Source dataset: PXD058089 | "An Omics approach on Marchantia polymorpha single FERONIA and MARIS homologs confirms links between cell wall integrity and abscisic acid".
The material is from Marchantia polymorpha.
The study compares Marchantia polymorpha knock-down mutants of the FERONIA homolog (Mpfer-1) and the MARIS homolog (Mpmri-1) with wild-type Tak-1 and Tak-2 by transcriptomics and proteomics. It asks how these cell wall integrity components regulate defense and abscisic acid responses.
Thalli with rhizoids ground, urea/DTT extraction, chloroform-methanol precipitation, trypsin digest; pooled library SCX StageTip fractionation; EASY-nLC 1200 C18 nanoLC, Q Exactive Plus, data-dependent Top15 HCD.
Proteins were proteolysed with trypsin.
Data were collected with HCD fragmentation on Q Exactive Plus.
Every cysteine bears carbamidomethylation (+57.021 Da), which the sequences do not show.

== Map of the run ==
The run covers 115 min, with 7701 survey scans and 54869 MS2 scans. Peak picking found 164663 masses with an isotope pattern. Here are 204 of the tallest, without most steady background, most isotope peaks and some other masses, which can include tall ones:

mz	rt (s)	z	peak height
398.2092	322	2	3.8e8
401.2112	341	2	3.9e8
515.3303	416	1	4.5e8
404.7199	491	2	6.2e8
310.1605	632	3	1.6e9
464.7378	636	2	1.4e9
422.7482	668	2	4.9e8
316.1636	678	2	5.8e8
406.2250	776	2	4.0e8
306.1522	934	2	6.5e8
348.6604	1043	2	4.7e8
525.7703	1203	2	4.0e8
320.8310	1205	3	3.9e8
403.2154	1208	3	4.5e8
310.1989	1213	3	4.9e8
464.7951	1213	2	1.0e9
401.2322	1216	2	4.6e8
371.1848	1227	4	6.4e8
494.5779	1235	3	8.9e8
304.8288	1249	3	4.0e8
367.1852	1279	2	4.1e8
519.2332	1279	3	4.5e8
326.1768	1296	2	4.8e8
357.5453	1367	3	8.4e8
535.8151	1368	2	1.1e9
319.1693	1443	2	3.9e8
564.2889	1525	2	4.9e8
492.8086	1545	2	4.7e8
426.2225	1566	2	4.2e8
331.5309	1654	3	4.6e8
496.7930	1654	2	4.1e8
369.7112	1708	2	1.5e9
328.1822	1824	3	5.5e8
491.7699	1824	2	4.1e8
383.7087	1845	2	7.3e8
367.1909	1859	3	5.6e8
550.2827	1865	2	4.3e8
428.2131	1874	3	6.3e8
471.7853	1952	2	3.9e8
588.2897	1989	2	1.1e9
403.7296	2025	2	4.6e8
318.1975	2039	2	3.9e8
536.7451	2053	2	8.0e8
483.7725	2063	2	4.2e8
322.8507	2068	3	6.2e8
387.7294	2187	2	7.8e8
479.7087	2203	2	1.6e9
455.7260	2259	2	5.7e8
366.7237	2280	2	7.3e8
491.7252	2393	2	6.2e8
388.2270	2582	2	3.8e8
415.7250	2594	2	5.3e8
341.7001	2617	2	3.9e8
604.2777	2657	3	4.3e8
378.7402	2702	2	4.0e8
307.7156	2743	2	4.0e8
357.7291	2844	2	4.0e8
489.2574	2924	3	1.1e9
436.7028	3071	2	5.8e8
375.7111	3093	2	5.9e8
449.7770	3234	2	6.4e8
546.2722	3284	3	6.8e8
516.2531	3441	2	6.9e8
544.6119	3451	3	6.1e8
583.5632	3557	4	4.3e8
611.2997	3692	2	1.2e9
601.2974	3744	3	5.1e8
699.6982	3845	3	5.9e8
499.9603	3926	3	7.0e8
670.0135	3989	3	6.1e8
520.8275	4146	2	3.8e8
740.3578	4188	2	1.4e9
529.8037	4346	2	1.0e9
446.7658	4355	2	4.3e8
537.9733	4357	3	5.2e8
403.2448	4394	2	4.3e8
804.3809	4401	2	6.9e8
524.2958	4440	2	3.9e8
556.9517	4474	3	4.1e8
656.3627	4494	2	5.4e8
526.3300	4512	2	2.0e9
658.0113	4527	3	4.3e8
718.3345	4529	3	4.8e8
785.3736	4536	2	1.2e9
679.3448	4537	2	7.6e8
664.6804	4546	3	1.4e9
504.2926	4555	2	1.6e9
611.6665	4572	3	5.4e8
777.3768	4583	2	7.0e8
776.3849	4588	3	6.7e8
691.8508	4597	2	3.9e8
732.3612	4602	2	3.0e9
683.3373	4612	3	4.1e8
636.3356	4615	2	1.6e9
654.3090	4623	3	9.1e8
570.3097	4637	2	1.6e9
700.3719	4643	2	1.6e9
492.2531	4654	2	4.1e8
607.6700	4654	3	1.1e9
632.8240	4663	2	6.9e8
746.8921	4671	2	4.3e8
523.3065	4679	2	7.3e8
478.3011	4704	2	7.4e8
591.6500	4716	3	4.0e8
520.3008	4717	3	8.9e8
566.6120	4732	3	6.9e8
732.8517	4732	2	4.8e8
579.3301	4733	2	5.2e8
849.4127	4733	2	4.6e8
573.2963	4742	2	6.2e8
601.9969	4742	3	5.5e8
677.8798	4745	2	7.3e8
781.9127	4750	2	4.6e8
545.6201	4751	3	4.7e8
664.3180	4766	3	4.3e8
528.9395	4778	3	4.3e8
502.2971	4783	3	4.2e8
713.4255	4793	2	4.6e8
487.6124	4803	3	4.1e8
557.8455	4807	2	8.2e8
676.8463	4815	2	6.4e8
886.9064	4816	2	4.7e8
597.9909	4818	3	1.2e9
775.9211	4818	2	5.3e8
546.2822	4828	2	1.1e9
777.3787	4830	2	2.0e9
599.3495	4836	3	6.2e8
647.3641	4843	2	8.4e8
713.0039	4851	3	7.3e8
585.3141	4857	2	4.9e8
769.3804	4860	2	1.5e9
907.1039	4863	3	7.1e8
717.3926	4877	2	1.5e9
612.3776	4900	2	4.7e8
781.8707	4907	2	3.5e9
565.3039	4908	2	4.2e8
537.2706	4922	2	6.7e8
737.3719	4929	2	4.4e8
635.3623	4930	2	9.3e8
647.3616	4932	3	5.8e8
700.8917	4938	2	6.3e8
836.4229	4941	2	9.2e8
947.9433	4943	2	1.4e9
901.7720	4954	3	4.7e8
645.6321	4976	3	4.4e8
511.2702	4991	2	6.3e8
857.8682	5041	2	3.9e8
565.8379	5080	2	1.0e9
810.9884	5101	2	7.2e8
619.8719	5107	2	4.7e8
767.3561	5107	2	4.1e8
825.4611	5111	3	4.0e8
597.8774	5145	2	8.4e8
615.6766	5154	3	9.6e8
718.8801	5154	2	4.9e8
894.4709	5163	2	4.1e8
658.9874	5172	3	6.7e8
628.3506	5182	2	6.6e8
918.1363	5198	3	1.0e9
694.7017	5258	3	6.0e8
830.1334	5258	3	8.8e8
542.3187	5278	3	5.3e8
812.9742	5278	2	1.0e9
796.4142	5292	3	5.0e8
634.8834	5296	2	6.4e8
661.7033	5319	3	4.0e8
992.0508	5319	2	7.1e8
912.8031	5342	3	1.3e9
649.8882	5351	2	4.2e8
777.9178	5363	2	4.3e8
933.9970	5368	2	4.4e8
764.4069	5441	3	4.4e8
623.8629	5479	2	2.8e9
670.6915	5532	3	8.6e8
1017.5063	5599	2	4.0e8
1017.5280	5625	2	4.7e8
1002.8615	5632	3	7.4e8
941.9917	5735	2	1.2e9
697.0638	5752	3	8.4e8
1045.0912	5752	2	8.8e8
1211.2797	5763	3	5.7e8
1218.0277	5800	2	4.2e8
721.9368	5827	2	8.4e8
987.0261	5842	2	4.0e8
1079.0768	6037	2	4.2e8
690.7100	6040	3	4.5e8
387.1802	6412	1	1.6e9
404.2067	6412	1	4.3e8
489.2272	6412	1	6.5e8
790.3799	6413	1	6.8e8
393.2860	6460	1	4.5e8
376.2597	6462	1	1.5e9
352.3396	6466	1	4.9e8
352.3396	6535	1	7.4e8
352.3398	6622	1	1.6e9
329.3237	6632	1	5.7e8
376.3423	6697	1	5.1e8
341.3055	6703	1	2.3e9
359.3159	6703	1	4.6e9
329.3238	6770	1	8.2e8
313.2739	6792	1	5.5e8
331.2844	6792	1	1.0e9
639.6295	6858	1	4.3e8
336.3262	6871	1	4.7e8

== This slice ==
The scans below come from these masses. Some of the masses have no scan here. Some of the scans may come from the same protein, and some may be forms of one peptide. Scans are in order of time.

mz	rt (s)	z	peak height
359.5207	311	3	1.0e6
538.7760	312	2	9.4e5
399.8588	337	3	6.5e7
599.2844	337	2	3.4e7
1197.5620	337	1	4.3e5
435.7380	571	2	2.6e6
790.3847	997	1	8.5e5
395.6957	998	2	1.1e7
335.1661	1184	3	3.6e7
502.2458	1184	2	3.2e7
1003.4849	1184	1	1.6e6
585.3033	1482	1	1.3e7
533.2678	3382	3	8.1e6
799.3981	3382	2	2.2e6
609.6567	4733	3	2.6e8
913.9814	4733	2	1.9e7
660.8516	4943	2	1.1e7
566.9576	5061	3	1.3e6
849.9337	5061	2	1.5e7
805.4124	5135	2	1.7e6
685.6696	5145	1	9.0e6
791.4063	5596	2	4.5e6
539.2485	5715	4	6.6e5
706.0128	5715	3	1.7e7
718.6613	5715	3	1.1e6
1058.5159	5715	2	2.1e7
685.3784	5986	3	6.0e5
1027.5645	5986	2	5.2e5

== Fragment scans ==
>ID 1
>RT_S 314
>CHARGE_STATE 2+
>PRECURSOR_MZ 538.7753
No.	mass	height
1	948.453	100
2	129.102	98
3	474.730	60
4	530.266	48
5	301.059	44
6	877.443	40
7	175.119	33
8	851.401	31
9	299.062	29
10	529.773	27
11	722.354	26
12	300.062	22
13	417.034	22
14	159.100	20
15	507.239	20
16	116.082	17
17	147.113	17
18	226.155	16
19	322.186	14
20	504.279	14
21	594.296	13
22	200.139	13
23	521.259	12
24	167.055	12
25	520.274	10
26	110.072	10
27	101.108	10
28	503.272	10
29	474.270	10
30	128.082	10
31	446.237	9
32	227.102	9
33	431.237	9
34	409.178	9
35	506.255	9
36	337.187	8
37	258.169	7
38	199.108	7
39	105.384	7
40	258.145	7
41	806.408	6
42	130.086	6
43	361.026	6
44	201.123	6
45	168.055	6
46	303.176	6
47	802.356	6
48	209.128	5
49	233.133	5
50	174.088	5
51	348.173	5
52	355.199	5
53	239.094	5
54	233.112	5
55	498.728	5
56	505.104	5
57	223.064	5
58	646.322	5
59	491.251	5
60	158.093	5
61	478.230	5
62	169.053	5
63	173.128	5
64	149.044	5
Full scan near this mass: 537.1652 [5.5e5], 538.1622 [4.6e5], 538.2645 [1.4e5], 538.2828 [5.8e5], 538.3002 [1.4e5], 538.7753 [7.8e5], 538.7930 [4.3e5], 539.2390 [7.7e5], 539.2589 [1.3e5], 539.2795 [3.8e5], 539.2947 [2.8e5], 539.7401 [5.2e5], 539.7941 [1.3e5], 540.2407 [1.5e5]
Candidate sequences:
  KPEQYQQR 99%
Marked peaks: y1+ = 175.119 | y2+ = 303.176 | y3+ = 431.237 | y4+ = 594.296 | y5+ = 722.354 | y6+ = 851.401 | y7+ = 948.453 | y7++ = 474.730 | b2+ = 226.155 | b3+ = 355.199 | b5+ = 646.322 | y1-NH3+ = 158.093 | b2-NH3+ = 209.128 | b3-H2O+ = 337.187 | a1+ = 101.108 | parent-H2O++ = 529.773 | parent-NH3++ = 530.266 | internal-PE-CO = 199.108 | internal-PE = 227.102

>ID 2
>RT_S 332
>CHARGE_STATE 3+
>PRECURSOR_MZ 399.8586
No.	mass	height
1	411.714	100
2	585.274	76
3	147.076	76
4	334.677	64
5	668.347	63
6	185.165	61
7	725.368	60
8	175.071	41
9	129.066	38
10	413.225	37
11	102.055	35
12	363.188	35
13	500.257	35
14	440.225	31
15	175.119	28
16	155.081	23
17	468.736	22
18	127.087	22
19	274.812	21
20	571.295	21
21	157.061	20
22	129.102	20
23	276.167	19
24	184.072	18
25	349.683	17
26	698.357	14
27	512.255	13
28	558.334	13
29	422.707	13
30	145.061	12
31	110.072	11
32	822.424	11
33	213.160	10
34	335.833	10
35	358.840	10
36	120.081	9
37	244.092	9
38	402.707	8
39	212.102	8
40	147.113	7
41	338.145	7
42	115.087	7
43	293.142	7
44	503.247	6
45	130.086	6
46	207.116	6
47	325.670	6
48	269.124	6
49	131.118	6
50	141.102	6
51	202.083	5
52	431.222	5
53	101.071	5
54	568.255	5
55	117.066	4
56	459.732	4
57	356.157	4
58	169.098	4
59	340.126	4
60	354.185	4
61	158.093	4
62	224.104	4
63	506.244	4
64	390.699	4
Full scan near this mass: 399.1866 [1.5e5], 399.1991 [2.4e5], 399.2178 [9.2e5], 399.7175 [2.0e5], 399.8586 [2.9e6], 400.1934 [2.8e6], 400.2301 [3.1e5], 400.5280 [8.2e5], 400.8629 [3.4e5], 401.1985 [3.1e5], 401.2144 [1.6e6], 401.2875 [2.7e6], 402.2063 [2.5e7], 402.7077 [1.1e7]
Candidate sequences:
  SSSGGPGPASHTR 99%
Marked peaks: y1+ = 175.119 | y2+ = 276.167 | y3+ = 413.225 | y3++ = 207.116 | y4+ = 500.257 | y5+ = 571.295 | y6+ = 668.347 | y6++ = 334.677 | y7+ = 725.368 | y7++ = 363.188 | y8+ = 822.424 | y8++ = 411.714 | y9++ = 440.225 | y10++ = 468.736 | y11++ = 512.255 | b2+ = 175.071 | y1-NH3+ = 158.093 | y6-H2O++ = 325.670 | y7-H2O++ = 354.185 | y8-H2O++ = 402.707 | y9-H2O++ = 431.222 | y10-H2O++ = 459.732 | y11-H2O++ = 503.247 | b2-H2O+ = 157.061 | b3-H2O+ = 244.092 | a2+ = 147.076 | internal-SG-CO = 117.066 | internal-GP-CO = 127.087 | internal-PA-CO = 141.102 | internal-SG = 145.061 | internal-GP = 155.081 | internal-PA = 169.098 | internal-SGG-H2O = 184.072 | internal-SGG = 202.083 | internal-GGP = 212.102 | internal-GGPG = 269.124 | imm. H = 110.072

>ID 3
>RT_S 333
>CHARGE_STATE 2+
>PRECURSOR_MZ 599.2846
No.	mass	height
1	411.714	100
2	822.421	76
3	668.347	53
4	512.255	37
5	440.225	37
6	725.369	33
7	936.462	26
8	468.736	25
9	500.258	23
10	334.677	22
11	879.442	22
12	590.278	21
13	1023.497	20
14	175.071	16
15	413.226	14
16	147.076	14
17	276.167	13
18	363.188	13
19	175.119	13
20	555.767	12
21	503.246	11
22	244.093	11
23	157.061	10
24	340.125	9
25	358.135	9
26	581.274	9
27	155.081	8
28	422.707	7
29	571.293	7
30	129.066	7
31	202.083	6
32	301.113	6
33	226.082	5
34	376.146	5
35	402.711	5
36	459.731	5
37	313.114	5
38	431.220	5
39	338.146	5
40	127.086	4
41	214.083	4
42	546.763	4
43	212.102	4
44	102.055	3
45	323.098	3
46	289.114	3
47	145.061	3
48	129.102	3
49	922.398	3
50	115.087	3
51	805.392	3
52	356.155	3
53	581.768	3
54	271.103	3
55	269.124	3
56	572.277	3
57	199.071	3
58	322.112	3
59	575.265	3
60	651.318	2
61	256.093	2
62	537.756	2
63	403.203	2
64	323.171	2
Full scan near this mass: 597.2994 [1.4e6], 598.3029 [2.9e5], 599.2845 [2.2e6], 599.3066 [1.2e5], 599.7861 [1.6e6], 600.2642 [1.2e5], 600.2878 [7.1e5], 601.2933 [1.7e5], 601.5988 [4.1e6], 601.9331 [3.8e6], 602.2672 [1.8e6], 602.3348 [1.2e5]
Same neutral mass as scan 2, at another charge and at about the same time. The peaks in common include scan 2's y6++, y7+, y7++, y8+, y8++, y9++, y10++ and y11++.
Candidate sequences:
  SSSGGPGPASHTR 99%
Marked peaks: y1+ = 175.119 | y2+ = 276.167 | y3+ = 413.226 | y4+ = 500.258 | y5+ = 571.293 | y6+ = 668.347 | y6++ = 334.677 | y7+ = 725.369 | y7++ = 363.188 | y8+ = 822.421 | y8++ = 411.714 | y9+ = 879.442 | y9++ = 440.225 | y10+ = 936.462 | y10++ = 468.736 | y11+ = 1023.497 | y11++ = 512.255 | y12++ = 555.767 | b2+ = 175.071 | b5+ = 376.146 | b11+ = 922.398 | y6-NH3+ = 651.318 | y8-NH3+ = 805.392 | y8-H2O++ = 402.711 | y8-NH3++ = 403.203 | y9-H2O++ = 431.220 | y10-H2O++ = 459.731 | y11-H2O++ = 503.246 | y12-H2O++ = 546.763 | b2-H2O+ = 157.061 | b3-H2O+ = 244.093 | b4-H2O+ = 301.113 | b5-H2O+ = 358.135 | a2+ = 147.076 | parent-H2O++ = 590.278 | internal-GP-CO = 127.086 | internal-SG = 145.061 | internal-GP = 155.081 | internal-SGG = 202.083 | internal-GGP = 212.102 | internal-GGPG = 269.124 | internal-SSGG = 289.114 | internal-PGPA = 323.171

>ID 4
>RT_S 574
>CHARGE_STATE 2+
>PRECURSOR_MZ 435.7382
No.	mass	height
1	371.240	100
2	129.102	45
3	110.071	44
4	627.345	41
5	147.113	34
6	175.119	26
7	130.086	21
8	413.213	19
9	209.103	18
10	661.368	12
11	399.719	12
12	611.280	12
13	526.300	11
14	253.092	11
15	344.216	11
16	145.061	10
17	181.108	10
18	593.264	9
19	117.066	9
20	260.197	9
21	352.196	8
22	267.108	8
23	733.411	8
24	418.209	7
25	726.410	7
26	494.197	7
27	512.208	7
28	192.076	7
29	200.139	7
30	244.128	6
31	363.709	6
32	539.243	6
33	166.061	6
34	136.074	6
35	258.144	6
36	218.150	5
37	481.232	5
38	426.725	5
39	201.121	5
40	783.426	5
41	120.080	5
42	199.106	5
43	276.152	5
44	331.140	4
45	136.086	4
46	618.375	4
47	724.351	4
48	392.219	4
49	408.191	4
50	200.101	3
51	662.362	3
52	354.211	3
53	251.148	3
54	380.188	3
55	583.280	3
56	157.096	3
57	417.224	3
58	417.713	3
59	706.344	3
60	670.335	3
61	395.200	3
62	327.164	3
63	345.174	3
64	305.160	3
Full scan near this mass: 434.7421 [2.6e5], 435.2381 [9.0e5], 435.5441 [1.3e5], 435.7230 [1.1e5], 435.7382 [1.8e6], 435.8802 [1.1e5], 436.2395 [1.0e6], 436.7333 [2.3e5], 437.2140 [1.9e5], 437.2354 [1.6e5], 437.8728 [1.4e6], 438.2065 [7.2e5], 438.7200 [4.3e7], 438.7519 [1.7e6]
Candidate sequences:
  SGVTIHEK 99%
Marked peaks: y1+ = 147.113 | y2+ = 276.152 | y3+ = 413.213 | y4+ = 526.300 | y5+ = 627.345 | y6+ = 726.410 | y6++ = 363.709 | y7+ = 783.426 | y7++ = 392.219 | b2+ = 145.061 | b3+ = 244.128 | b4+ = 345.174 | b7+ = 724.351 | y1-H2O+ = 129.102 | y1-NH3+ = 130.086 | y2-H2O+ = 258.144 | y3-H2O+ = 395.200 | b4-H2O+ = 327.164 | b7-H2O+ = 706.344 | a2+ = 117.066 | parent-H2O++ = 426.725 | internal-TIH = 352.196 | imm. H = 110.071

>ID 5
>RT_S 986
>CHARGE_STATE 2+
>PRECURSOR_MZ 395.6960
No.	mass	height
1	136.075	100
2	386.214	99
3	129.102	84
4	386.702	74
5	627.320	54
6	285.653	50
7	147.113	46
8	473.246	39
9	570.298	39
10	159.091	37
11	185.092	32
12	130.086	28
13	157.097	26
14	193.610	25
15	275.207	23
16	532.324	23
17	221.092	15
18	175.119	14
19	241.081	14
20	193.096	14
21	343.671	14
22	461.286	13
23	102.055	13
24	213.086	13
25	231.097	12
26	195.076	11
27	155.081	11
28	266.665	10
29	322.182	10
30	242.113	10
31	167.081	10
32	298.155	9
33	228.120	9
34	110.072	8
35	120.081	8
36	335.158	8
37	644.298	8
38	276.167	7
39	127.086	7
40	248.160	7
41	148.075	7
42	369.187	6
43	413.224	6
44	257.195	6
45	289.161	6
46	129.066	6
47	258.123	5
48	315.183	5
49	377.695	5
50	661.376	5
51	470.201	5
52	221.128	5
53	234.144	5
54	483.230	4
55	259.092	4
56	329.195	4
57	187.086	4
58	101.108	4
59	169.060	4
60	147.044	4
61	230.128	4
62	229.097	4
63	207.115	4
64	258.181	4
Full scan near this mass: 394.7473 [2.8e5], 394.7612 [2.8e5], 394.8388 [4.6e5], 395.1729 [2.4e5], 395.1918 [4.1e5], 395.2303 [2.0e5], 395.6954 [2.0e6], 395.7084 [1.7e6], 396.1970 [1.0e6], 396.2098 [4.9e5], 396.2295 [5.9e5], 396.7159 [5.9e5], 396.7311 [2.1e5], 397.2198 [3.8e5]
Candidate sequences:
  YGPSPGGR 99%
Marked peaks: y1+ = 175.119 | y3+ = 289.161 | y4+ = 386.214 | y4++ = 193.610 | y5+ = 473.246 | y6+ = 570.298 | y6++ = 285.653 | y7+ = 627.320 | b2+ = 221.092 | y4-NH3+ = 369.187 | y5-H2O++ = 228.120 | a2+ = 193.096 | internal-GP-CO = 127.086 | internal-GP = 155.081 | internal-PS-CO = 157.097 | internal-PS-H2O = 167.081 | internal-PS = 185.092 | internal-GPS = 242.113 | imm. Y = 136.075

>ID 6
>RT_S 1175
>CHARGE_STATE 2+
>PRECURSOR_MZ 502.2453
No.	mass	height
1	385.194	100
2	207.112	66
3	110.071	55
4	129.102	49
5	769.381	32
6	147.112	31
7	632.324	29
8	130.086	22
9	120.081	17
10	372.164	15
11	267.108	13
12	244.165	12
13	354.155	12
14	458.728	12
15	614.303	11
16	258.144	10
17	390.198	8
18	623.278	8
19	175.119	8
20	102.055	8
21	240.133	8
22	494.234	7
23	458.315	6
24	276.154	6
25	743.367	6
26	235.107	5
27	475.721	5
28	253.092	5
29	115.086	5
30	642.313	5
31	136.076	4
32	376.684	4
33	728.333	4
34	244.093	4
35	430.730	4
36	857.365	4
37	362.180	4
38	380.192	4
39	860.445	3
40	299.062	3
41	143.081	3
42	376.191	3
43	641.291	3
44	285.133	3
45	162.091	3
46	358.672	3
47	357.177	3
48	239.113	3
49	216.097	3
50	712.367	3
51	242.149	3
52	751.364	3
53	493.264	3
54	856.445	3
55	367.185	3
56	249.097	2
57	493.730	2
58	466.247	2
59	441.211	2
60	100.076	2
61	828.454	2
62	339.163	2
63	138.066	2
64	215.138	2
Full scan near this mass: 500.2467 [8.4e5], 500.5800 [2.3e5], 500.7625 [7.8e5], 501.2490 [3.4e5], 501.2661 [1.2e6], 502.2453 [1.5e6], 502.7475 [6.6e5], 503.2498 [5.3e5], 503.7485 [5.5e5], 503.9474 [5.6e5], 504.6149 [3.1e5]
Candidate sequences:
  SFHELNEK 99%
Marked peaks: y1+ = 147.112 | y2+ = 276.154 | y3+ = 390.198 | y5+ = 632.324 | y6+ = 769.381 | y6++ = 385.194 | y7++ = 458.728 | b2+ = 235.107 | b3+ = 372.164 | b6+ = 728.333 | y1-H2O+ = 129.102 | y1-NH3+ = 130.086 | y2-H2O+ = 258.144 | y6-H2O+ = 751.364 | y6-H2O++ = 376.191 | y6-NH3++ = 376.684 | b3-H2O+ = 354.155 | a2+ = 207.112 | parent-NH3++ = 493.730 | internal-NE-CO = 216.097 | internal-HE-CO = 239.113 | internal-NE = 244.093 | internal-HE-H2O = 249.097 | internal-HE = 267.108 | internal-FH = 285.133 | internal-ELN-H2O = 339.163 | internal-ELN = 357.177 | internal-HEL-H2O = 362.180 | internal-HEL = 380.192 | internal-HELN = 494.234 | imm. E = 102.055 | imm. H = 110.071 | imm. F = 120.081

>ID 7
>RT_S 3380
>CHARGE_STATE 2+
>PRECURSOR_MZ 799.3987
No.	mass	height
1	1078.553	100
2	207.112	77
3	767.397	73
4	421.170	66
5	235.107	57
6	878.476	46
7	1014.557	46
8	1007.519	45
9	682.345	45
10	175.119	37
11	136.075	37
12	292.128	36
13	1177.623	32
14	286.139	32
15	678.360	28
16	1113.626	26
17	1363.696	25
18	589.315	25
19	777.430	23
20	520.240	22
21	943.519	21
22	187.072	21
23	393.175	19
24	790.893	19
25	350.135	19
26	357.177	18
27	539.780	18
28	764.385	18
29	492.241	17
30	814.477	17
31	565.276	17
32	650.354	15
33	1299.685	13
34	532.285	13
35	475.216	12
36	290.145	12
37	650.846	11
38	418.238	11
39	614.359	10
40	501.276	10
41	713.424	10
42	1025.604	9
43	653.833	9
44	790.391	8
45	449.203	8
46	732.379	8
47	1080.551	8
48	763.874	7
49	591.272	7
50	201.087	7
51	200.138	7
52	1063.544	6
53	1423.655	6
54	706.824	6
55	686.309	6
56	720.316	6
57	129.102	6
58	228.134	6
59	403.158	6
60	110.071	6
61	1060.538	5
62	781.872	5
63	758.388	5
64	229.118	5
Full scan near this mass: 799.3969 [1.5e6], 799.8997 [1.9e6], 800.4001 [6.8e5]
Candidate sequences:
  AYGEVAETVIM(ox)KDR 99%
Marked peaks: y1+ = 175.119 | y2+ = 290.145 | y3+ = 418.238 | y4+ = 565.276 | y5+ = 678.360 | y6+ = 777.430 | y7+ = 878.476 | y8+ = 1007.519 | y9+ = 1078.553 | y9++ = 539.780 | y10+ = 1177.623 | y10++ = 589.315 | y11++ = 653.833 | y12+ = 1363.696 | y12++ = 682.345 | y13++ = 763.874 | b2+ = 235.107 | b3+ = 292.128 | b4+ = 421.170 | b5+ = 520.240 | b6+ = 591.272 | b7+ = 720.316 | b13+ = 1423.655 | y4-CH4SO+ = 501.276 | y5-CH4SO+ = 614.359 | y6-CH4SO+ = 713.424 | y7-CH4SO+ = 814.477 | y8-CH4SO+ = 943.519 | y9-CH4SO+ = 1014.557 | y9-H2O+ = 1060.538 | y10-CH4SO+ = 1113.626 | y12-CH4SO+ = 1299.685 | b4-H2O+ = 403.158 | a2+ = 207.112 | a4+ = 393.175 | a5+ = 492.241 | parent-CH4SO++ = 767.397 | parent-H2O++ = 790.391 | parent-NH3++ = 790.893 | internal-GE = 187.072 | internal-AE = 201.087 | internal-EV = 229.118 | internal-GEV = 286.139 | internal-YGE = 350.135 | internal-GEVA = 357.177 | internal-YGEV = 449.203 | imm. Y = 136.075

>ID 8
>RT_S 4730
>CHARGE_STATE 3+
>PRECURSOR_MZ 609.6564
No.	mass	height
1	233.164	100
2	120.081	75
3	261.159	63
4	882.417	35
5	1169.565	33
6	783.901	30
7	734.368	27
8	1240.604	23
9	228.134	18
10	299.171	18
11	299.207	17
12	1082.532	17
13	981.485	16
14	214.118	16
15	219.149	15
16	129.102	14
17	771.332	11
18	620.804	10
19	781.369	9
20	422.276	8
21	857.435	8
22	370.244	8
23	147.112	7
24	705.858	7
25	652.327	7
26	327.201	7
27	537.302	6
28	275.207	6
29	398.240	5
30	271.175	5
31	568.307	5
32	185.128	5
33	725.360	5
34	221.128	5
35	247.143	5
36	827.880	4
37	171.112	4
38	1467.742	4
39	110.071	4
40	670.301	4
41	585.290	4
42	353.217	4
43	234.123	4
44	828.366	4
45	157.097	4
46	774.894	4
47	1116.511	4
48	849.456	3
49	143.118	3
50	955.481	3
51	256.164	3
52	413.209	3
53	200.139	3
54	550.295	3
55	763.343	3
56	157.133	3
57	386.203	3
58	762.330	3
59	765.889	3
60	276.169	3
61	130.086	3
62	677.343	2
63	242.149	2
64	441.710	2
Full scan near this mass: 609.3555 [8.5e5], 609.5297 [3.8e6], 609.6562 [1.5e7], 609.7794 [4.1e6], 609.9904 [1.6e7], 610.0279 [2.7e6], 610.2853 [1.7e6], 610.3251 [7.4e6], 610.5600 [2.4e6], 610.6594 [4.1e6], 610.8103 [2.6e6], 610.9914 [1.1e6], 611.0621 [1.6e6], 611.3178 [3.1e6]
Candidate sequences:
  IFVGGLASTVTEDDFKK 99%
Marked peaks: y1+ = 147.112 | y2+ = 275.207 | y3+ = 422.276 | y4+ = 537.302 | y5+ = 652.327 | y6+ = 781.369 | y7+ = 882.417 | y7++ = 441.710 | y8+ = 981.485 | y9+ = 1082.532 | y10+ = 1169.565 | y10++ = 585.290 | y11+ = 1240.604 | y11++ = 620.804 | y12++ = 677.343 | y13++ = 705.858 | y14++ = 734.368 | y15++ = 783.901 | y16++ = 857.435 | b2+ = 261.159 | y1-H2O+ = 129.102 | y1-NH3+ = 130.086 | y14-H2O++ = 725.360 | y15-H2O++ = 774.894 | a2+ = 233.164 | internal-GL-CO = 143.118 | internal-VG = 157.097 | internal-LA-CO = 157.133 | internal-GL = 171.112 | internal-LA = 185.128 | internal-VGG = 214.118 | internal-FV-CO = 219.149 | internal-GGL = 228.134 | internal-GLA = 242.149 | internal-FV = 247.143 | internal-FK = 276.169 | internal-GGLA = 299.171 | internal-VGGL = 327.201 | imm. F = 120.081

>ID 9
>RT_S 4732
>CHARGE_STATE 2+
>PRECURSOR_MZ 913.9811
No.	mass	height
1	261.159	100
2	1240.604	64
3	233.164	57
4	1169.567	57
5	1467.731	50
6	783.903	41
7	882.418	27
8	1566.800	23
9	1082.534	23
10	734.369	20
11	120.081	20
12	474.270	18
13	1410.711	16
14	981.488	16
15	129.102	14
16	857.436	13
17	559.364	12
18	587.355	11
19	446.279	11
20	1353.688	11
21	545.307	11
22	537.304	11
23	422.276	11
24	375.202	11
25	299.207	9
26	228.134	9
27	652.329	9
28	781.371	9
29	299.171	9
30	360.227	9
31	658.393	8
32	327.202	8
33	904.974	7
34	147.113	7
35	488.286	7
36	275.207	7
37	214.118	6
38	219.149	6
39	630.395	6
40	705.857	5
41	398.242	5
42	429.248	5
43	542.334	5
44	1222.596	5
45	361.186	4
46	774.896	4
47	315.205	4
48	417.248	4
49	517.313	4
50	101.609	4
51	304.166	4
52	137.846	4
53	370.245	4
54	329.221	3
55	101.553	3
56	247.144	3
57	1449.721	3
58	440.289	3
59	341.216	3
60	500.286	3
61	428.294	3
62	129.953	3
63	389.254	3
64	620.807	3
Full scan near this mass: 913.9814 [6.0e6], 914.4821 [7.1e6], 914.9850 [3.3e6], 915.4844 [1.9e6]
The same neutral mass as scan 8, in a different charge state and at about the same time. Shared peaks include that scan's y9+, y10+, y11+, y11++, y13++, y14++, y15++ and y16++.
Candidate sequences:
  IFVGGLASTVTEDDFKK 99%
Marked peaks: y1+ = 147.113 | y2+ = 275.207 | y3+ = 422.276 | y4+ = 537.304 | y5+ = 652.329 | y6+ = 781.371 | y7+ = 882.418 | y8+ = 981.488 | y9+ = 1082.534 | y10+ = 1169.567 | y11+ = 1240.604 | y11++ = 620.807 | y12+ = 1353.688 | y13+ = 1410.711 | y13++ = 705.857 | y14+ = 1467.731 | y14++ = 734.369 | y15+ = 1566.800 | y15++ = 783.903 | y16++ = 857.436 | b2+ = 261.159 | b3+ = 360.227 | b4+ = 417.248 | b5+ = 474.270 | b6+ = 587.355 | b7+ = 658.393 | y1-H2O+ = 129.102 | y11-H2O+ = 1222.596 | y14-H2O+ = 1449.721 | y15-H2O++ = 774.896 | a2+ = 233.164 | a4+ = 389.254 | a5+ = 446.279 | a7+ = 630.395 | parent-H2O++ = 904.974 | internal-VGG = 214.118 | internal-FV-CO = 219.149 | internal-GGL = 228.134 | internal-FV = 247.144 | internal-GGLA = 299.171 | internal-FVG = 304.166 | internal-VGGL = 327.202 | internal-FVGG = 361.186 | imm. F = 120.081

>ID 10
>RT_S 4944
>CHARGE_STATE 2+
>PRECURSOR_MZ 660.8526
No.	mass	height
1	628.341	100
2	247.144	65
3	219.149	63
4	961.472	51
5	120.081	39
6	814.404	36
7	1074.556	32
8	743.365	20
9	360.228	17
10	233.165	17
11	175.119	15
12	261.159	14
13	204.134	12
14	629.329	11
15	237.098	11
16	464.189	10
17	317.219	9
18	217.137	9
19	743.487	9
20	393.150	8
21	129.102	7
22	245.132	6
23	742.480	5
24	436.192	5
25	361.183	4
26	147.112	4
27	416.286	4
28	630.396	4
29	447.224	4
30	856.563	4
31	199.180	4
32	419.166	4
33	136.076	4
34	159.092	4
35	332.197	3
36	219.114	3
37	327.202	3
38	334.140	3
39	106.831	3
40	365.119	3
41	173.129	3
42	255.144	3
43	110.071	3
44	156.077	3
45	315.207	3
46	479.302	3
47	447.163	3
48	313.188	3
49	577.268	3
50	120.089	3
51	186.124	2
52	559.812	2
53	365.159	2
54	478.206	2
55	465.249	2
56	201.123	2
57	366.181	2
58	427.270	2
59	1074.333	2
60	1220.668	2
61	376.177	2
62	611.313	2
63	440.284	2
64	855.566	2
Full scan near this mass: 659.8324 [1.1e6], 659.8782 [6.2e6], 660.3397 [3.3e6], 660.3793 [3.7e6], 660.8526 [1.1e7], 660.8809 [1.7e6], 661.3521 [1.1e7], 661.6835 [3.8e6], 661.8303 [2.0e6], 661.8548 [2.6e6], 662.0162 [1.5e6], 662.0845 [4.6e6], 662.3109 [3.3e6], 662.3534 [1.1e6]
Candidate sequences:
  FVIFADPAVADR 99%
Marked peaks: y1+ = 175.119 | y3+ = 361.183 | y6+ = 628.341 | y7+ = 743.365 | y8+ = 814.404 | y9+ = 961.472 | y10+ = 1074.556 | b2+ = 247.144 | b3+ = 360.228 | y6-NH3+ = 611.313 | a2+ = 219.149 | internal-FA = 219.114 | internal-IF-CO = 233.165 | internal-IF = 261.159 | internal-IFA = 332.197 | internal-FAD = 334.140 | internal-IFAD = 447.224 | imm. F = 120.081

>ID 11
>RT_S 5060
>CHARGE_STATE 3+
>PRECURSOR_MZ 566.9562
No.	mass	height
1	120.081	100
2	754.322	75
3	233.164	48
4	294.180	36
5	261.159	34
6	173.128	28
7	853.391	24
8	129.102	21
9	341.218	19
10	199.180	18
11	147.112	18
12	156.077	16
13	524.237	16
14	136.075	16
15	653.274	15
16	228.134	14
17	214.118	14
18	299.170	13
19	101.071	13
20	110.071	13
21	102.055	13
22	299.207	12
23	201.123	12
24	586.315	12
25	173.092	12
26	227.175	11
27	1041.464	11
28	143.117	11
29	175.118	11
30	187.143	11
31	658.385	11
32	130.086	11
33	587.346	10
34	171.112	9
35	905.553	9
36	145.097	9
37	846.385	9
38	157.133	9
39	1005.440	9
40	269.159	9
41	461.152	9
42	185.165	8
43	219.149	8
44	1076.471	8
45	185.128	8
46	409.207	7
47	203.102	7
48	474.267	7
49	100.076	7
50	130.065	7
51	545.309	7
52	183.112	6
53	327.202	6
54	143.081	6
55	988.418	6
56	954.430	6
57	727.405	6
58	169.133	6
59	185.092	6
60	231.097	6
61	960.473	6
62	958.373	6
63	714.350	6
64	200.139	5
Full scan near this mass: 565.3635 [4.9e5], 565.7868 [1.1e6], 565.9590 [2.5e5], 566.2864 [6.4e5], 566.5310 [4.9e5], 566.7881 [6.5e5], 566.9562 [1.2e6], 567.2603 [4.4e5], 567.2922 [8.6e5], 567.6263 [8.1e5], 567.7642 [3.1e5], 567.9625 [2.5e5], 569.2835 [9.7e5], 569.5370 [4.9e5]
Compared with scan 8, the neutral mass is about 128.10 Da lighter. The peaks in common include scan 8's b2+ and y1+. Shifted by that mass: that scan's y3+ to 294.180 (y2+ here), y4+ to 409.207 (y3+ here), y5+ to 524.237 (y4+ here), y6+ to 653.274 (y5+ here), y7+ to 754.322 (y6+ here).
Candidate sequences:
  IFVGGLASTVTEDDFK 99%
Marked peaks: y1+ = 147.112 | y2+ = 294.180 | y3+ = 409.207 | y4+ = 524.237 | y5+ = 653.274 | y6+ = 754.322 | y7+ = 853.391 | y8+ = 954.430 | y9+ = 1041.464 | b2+ = 261.159 | b5+ = 474.267 | b6+ = 587.346 | b7+ = 658.385 | y1-H2O+ = 129.102 | y1-NH3+ = 130.086 | b8-H2O+ = 727.405 | a2+ = 233.164 | internal-GL-CO = 143.117 | internal-LA-CO = 157.133 | internal-GL = 171.112 | internal-TV-CO = 173.128 | internal-TV-H2O = 183.112 | internal-LA = 185.128 | internal-TV = 201.123 | internal-TE-CO = 203.102 | internal-VGG = 214.118 | internal-GGL = 228.134 | internal-TE = 231.097 | internal-GGLA = 299.170 | internal-VGGL = 327.202 | internal-TEDD = 461.152 | imm. E = 102.055 | imm. F = 120.081

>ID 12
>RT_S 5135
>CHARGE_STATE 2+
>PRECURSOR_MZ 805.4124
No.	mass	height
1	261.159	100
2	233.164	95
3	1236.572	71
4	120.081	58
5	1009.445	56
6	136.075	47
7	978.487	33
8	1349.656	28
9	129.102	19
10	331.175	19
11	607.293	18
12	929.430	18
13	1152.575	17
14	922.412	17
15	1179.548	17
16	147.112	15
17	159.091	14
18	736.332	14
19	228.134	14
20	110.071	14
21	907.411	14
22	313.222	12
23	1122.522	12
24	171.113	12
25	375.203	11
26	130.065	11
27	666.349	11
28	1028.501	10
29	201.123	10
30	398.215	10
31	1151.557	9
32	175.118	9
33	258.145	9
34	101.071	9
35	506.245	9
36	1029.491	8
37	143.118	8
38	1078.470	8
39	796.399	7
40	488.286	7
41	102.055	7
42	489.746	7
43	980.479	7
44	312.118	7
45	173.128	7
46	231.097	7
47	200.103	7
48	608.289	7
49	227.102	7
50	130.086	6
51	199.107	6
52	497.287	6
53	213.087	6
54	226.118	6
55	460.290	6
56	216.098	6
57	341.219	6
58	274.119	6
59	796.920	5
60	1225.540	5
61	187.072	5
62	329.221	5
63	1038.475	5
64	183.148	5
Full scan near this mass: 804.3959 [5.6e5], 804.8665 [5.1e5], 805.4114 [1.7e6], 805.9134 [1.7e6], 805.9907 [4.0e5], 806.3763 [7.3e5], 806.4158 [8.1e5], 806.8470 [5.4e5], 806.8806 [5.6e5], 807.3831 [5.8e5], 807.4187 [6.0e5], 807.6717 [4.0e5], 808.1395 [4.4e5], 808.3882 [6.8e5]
Candidate sequences:
  LFIGGISWETTEEK 99%
Marked peaks: y1+ = 147.112 | y4+ = 506.245 | y5+ = 607.293 | y6+ = 736.332 | y7+ = 922.412 | y8+ = 1009.445 | y9+ = 1122.522 | y10+ = 1179.548 | y11+ = 1236.572 | y12+ = 1349.656 | b2+ = 261.159 | b5+ = 488.286 | y1-H2O+ = 129.102 | y1-NH3+ = 130.086 | y2-H2O+ = 258.145 | a2+ = 233.164 | a5+ = 460.290 | parent-H2O++ = 796.399 | internal-IG-CO = 143.118 | internal-IG = 171.113 | internal-IS-CO = 173.128 | internal-IS = 201.123 | internal-ET-H2O = 213.087 | internal-IGG = 228.134 | internal-ET = 231.097 | internal-SW = 274.119 | internal-IGGI = 341.219 | internal-FIGG = 375.203 | imm. E = 102.055 | imm. F = 120.081 | imm. W = 159.091

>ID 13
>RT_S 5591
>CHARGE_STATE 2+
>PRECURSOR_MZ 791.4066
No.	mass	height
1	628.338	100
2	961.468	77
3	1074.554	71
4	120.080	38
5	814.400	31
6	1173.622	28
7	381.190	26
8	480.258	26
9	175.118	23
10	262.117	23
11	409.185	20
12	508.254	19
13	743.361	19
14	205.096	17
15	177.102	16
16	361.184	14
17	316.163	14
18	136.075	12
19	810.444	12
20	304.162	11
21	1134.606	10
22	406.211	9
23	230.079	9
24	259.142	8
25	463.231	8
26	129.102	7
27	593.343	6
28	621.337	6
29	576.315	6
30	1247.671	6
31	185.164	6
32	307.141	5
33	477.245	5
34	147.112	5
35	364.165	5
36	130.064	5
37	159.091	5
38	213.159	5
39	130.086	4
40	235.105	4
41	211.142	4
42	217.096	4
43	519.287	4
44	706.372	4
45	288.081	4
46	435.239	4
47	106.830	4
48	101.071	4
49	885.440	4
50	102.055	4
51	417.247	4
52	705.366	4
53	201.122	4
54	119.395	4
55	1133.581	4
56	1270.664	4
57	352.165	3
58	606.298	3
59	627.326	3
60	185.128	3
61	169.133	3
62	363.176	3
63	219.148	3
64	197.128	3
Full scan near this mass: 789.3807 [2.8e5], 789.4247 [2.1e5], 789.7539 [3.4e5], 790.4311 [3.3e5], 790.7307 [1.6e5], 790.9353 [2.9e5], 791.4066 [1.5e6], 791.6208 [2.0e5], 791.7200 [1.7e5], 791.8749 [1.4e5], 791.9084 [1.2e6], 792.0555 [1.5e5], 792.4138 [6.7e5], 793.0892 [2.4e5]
Compared with scan 10, this peptide measures about 261.11 Da heavier. Recurring here: scan 10's y1+, y3+, y6+, y7+, y8+, y9+ and y10+. Shifted by that mass: that scan's b2+ to 508.254 (b5+ here), b3+ to 621.337 (b6+ here).
Candidate sequences:
  GFGFVIFADPAVADR 99%
Marked peaks: y1+ = 175.118 | y3+ = 361.184 | y6+ = 628.338 | y7+ = 743.361 | y8+ = 814.400 | y9+ = 961.468 | y10+ = 1074.554 | y11+ = 1173.622 | b2+ = 205.096 | b3+ = 262.117 | b4+ = 409.185 | b5+ = 508.254 | b6+ = 621.337 | y7-H2O++ = 363.176 | a2+ = 177.102 | a4+ = 381.190 | a5+ = 480.258 | a6+ = 593.343 | internal-VI-CO = 185.164 | internal-VI = 213.159 | internal-GFV = 304.162 | internal-FGF = 352.165 | internal-GFVI = 417.247 | imm. F = 120.080

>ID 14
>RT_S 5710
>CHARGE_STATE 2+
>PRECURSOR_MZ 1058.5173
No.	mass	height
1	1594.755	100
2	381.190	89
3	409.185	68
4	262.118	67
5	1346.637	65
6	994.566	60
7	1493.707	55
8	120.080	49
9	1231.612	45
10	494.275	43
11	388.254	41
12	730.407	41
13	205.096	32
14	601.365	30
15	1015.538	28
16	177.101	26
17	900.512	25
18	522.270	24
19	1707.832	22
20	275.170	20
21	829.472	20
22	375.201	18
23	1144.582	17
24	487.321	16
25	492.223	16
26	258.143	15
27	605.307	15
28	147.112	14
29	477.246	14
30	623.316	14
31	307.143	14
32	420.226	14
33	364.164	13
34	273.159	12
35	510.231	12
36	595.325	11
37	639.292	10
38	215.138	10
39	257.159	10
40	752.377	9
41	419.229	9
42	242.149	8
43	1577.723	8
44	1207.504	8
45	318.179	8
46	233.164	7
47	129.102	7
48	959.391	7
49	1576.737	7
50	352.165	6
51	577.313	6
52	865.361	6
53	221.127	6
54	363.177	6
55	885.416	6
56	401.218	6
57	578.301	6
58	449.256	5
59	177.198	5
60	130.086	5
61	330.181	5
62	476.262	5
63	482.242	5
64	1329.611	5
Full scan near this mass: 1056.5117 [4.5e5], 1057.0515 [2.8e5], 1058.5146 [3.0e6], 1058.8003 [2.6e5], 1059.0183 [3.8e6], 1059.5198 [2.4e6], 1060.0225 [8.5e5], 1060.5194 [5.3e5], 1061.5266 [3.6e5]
Candidate sequences:
  GFGFITFDSEDAVENVLQK 99%
Marked peaks: y1+ = 147.112 | y2+ = 275.170 | y3+ = 388.254 | y4+ = 487.321 | y5+ = 601.365 | y6+ = 730.407 | y7+ = 829.472 | y8+ = 900.512 | y9+ = 1015.538 | y10+ = 1144.582 | y11+ = 1231.612 | y12+ = 1346.637 | y13+ = 1493.707 | y14+ = 1594.755 | y15+ = 1707.832 | b2+ = 205.096 | b3+ = 262.118 | b4+ = 409.185 | b5+ = 522.270 | b6+ = 623.316 | b8+ = 885.416 | y1-H2O+ = 129.102 | y1-NH3+ = 130.086 | y2-H2O+ = 257.159 | y2-NH3+ = 258.143 | y12-NH3+ = 1329.611 | y14-H2O+ = 1576.737 | y14-NH3+ = 1577.723 | b6-H2O+ = 605.307 | b7-H2O+ = 752.377 | a2+ = 177.101 | a4+ = 381.190 | a5+ = 494.275 | a6+ = 595.325 | internal-IT = 215.138 | internal-LQ = 242.149 | internal-GFI = 318.179 | internal-FGF = 352.165 | internal-GFIT = 419.229 | imm. F = 120.080

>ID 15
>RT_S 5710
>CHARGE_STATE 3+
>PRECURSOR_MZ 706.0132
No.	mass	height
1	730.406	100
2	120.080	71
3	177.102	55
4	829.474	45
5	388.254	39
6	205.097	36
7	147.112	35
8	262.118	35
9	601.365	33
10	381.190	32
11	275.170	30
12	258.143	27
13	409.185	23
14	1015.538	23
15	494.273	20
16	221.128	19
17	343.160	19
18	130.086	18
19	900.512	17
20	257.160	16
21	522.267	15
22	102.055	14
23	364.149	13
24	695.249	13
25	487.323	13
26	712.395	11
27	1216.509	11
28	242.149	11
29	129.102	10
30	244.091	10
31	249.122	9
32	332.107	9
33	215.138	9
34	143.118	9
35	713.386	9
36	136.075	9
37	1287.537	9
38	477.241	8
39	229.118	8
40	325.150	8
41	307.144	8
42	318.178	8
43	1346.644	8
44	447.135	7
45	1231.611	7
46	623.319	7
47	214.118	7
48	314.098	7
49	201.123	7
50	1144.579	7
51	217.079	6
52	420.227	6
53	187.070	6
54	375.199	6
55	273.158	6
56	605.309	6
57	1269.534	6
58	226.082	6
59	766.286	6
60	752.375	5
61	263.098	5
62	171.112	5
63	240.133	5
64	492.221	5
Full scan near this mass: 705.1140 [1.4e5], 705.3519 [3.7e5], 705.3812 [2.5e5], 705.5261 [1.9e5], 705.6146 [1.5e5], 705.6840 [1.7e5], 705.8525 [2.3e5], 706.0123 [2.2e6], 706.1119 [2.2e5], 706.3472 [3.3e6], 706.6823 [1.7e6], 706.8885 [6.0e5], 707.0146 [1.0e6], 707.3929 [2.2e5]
Same neutral mass as scan 14, at another charge and at about the same time. The peaks in common include scan 14's y5+, y6+, y7+, y8+, y9+, y10+, y11+ and y12+.
Candidate sequences:
  GFGFITFDSEDAVENVLQK 99%
Marked peaks: y1+ = 147.112 | y2+ = 275.170 | y3+ = 388.254 | y4+ = 487.323 | y5+ = 601.365 | y6+ = 730.406 | y7+ = 829.474 | y8+ = 900.512 | y9+ = 1015.538 | y10+ = 1144.579 | y11+ = 1231.611 | y12+ = 1346.644 | b2+ = 205.097 | b3+ = 262.118 | b4+ = 409.185 | b5+ = 522.267 | b6+ = 623.319 | b11+ = 1216.509 | b12+ = 1287.537 | y1-H2O+ = 129.102 | y1-NH3+ = 130.086 | y2-H2O+ = 257.160 | y2-NH3+ = 258.143 | y6-H2O+ = 712.395 | y6-NH3+ = 713.386 | b6-H2O+ = 605.309 | b7-H2O+ = 752.375 | b12-H2O+ = 1269.534 | a2+ = 177.102 | a4+ = 381.190 | a5+ = 494.273 | internal-AV-CO = 143.118 | internal-AV = 171.112 | internal-DA = 187.070 | internal-VE-CO = 201.123 | internal-NV = 214.118 | internal-IT = 215.138 | internal-SE = 217.079 | internal-TF-CO = 221.128 | internal-EN-H2O = 226.082 | internal-VE = 229.118 | internal-LQ = 242.149 | internal-EN = 244.091 | internal-TF = 249.122 | internal-DSE-H2O = 314.098 | internal-GFI = 318.178 | internal-VEN-H2O = 325.150 | internal-DSE = 332.107 | internal-VEN = 343.160 | internal-TFD = 364.149 | internal-DSED = 447.135 | imm. E = 102.055 | imm. F = 120.080

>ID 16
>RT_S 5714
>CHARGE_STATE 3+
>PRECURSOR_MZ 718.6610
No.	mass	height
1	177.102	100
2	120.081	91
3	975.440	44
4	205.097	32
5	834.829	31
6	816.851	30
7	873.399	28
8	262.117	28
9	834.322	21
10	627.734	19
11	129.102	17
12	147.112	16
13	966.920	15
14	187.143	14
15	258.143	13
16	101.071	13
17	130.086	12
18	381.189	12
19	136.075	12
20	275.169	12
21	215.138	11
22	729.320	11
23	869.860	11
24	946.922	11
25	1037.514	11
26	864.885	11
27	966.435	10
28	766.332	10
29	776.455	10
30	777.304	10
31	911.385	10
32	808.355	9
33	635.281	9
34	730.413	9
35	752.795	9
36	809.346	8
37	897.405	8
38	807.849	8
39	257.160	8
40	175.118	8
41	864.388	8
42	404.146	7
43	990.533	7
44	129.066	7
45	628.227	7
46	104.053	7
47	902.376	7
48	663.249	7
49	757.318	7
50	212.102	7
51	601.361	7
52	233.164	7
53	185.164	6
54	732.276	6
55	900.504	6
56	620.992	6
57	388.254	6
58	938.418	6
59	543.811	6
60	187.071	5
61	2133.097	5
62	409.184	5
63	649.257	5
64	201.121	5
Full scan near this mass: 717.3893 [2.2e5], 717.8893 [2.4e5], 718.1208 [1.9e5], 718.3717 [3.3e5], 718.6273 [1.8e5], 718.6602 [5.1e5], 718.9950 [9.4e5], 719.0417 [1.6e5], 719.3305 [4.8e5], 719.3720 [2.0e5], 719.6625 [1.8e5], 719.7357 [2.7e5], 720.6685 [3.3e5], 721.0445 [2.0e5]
Against scan 14, the neutral mass is about 37.94 Da heavier. Recurring here: that scan's b3+, b4+, y1+, y2+, y3+, y5+, y6+ and y8+.
Candidate sequences:
  GFGFITFDSEDAVENVLQK with a calcium ion in place of two protons (+37.947 Da); the site is not settled 90%
Marked peaks: y1+ = 147.112 | y2+ = 275.169 | y3+ = 388.254 | y5+ = 601.361 | y6+ = 730.413 | y8+ = 900.504 | y11++ = 635.281 | y13++ = 766.332 | y14++ = 816.851 | y15++ = 873.399 | y16++ = 946.922 | y17++ = 975.440 | b2+ = 205.097 | b3+ = 262.117 | b4+ = 409.184 | y1-H2O+ = 129.102 | y1-NH3+ = 130.086 | y2-H2O+ = 257.160 | y2-NH3+ = 258.143 | y13-H2O++ = 757.318 | y14-H2O++ = 807.849 | y14-NH3++ = 808.355 | y15-H2O++ = 864.388 | y15-NH3++ = 864.885 | y16-NH3++ = 938.418 | y17-H2O++ = 966.435 | y17-NH3++ = 966.920 | a2+ = 177.102 | a4+ = 381.189 | internal-DA = 187.071 | internal-IT-CO = 187.143 | internal-IT = 215.138 | imm. Q = 101.071 | imm. F = 120.081

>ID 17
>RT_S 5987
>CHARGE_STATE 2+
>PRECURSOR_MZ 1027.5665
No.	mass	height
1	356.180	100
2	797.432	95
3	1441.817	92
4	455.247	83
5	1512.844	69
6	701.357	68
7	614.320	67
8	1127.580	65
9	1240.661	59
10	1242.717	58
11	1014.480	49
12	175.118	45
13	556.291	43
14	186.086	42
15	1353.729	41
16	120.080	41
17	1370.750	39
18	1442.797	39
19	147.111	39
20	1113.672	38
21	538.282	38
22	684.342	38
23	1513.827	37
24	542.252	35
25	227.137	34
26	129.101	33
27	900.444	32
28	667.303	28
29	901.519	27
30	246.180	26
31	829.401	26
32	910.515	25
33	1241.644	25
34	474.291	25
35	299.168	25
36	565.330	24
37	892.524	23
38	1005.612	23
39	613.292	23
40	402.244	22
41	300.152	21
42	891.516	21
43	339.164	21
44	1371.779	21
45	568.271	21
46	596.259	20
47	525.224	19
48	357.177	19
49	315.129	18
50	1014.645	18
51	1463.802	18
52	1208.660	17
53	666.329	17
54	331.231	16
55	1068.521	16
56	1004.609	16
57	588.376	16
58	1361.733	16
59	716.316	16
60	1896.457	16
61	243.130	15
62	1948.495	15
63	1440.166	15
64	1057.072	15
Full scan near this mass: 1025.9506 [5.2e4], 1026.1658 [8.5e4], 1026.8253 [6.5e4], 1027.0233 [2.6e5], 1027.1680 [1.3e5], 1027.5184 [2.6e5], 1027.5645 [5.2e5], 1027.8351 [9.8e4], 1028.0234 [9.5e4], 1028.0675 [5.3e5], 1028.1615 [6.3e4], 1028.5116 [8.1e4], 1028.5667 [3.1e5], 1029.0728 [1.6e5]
Candidate sequences:
  GQENLAAQEVISNILDIVK 90%
Marked peaks: y1+ = 147.111 | y2+ = 246.180 | y4+ = 474.291 | y8+ = 901.519 | y10+ = 1113.672 | y11+ = 1242.717 | y13+ = 1441.817 | y14+ = 1512.844 | b2+ = 186.086 | b3+ = 315.129 | b5+ = 542.252 | b6+ = 613.292 | y1-H2O+ = 129.101 | y12-NH3+ = 1353.729 | b5-NH3+ = 525.224 | b6-NH3+ = 596.259 | b7-H2O+ = 666.329 | b7-NH3+ = 667.303 | internal-NLA = 299.168 | internal-ENL-H2O = 339.164 | internal-ENL = 357.177

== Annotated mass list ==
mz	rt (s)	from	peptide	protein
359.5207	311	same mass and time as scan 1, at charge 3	KPEQYQQR	protein-S-isoprenylcysteine alpha-carbonyl methylesterase (A0A176WMP1)
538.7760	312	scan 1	KPEQYQQR	protein-S-isoprenylcysteine alpha-carbonyl methylesterase (A0A176WMP1)
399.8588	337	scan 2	SSSGGPGPASHTR	RRM domain-containing protein (A0A176WDB5)
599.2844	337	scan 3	SSSGGPGPASHTR	RRM domain-containing protein (A0A176WDB5)
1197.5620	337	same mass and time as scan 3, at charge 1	SSSGGPGPASHTR	RRM domain-containing protein (A0A176WDB5)
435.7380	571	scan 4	SGVTIHEK	protein-S-isoprenylcysteine alpha-carbonyl methylesterase (A0A176WMP1)
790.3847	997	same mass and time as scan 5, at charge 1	YGPSPGGR	RRM domain-containing protein (A0A176WDB5)
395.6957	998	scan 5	YGPSPGGR	RRM domain-containing protein (A0A176WDB5)
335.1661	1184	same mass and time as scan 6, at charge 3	SFHELNEK	RRM domain-containing protein (A0A176WDB5)
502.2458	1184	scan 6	SFHELNEK	RRM domain-containing protein (A0A176WDB5)
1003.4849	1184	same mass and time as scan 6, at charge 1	SFHELNEK	RRM domain-containing protein (A0A176WDB5)
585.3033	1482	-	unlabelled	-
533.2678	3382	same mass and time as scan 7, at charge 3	AYGEVAETVIM(ox)KDR	RRM domain-containing protein (A0A176WDB5)
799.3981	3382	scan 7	AYGEVAETVIM(ox)KDR	RRM domain-containing protein (A0A176WDB5)
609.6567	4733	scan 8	IFVGGLASTVTEDDFKK	RRM domain-containing protein (A0A176WDB5)
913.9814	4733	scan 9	IFVGGLASTVTEDDFKK	RRM domain-containing protein (A0A176WDB5)
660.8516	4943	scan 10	FVIFADPAVADR	RRM domain-containing protein (A0A176WDB5)
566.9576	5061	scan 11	IFVGGLASTVTEDDFK	RRM domain-containing protein (A0A176WDB5)
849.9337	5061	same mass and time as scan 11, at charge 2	IFVGGLASTVTEDDFK	RRM domain-containing protein (A0A176WDB5)
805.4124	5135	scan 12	LFIGGISWETTEEK	RRM domain-containing protein (A0A176WDB5)
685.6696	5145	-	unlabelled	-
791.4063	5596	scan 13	GFGFVIFADPAVADR	RRM domain-containing protein (A0A176WDB5)
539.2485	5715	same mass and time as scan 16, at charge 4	GFGFITFDSEDAVENVLQK plus a calcium ion in place of two protons (+37.947 Da), site not determined	RRM domain-containing protein (A0A176WDB5)
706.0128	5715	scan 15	GFGFITFDSEDAVENVLQK	RRM domain-containing protein (A0A176WDB5)
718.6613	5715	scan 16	GFGFITFDSEDAVENVLQK, carrying a calcium ion in place of two protons (+37.947 Da) at an undetermined site	RRM domain-containing protein (A0A176WDB5)
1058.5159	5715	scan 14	GFGFITFDSEDAVENVLQK	RRM domain-containing protein (A0A176WDB5)
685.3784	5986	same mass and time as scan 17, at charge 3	GQENLAAQEVISNILDIVK	protein-S-isoprenylcysteine alpha-carbonyl methylesterase (A0A176WMP1)
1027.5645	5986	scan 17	GQENLAAQEVISNILDIVK	protein-S-isoprenylcysteine alpha-carbonyl methylesterase (A0A176WMP1)

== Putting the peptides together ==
- Scans 1, 4 and 17: 3 peptides of protein-S-isoprenylcysteine alpha-carbonyl methylesterase (AXG93_4875s1260, A0A176WMP1). These scans cover residues 60-67, 334-341 and 356-374 of its 391 residues.
- Scans 2, 3, 5, 6, 7, 8, 9, 10, 11, 12, 13, 14, 15 and 16: 10 peptides of RRM domain-containing protein (AXG93_3617s1200, A0A176WDB5). These scans cover residues 8-21, 28-41, 48-62, 92-104, 108-124, 148-174 and 229-236 of its 510 residues.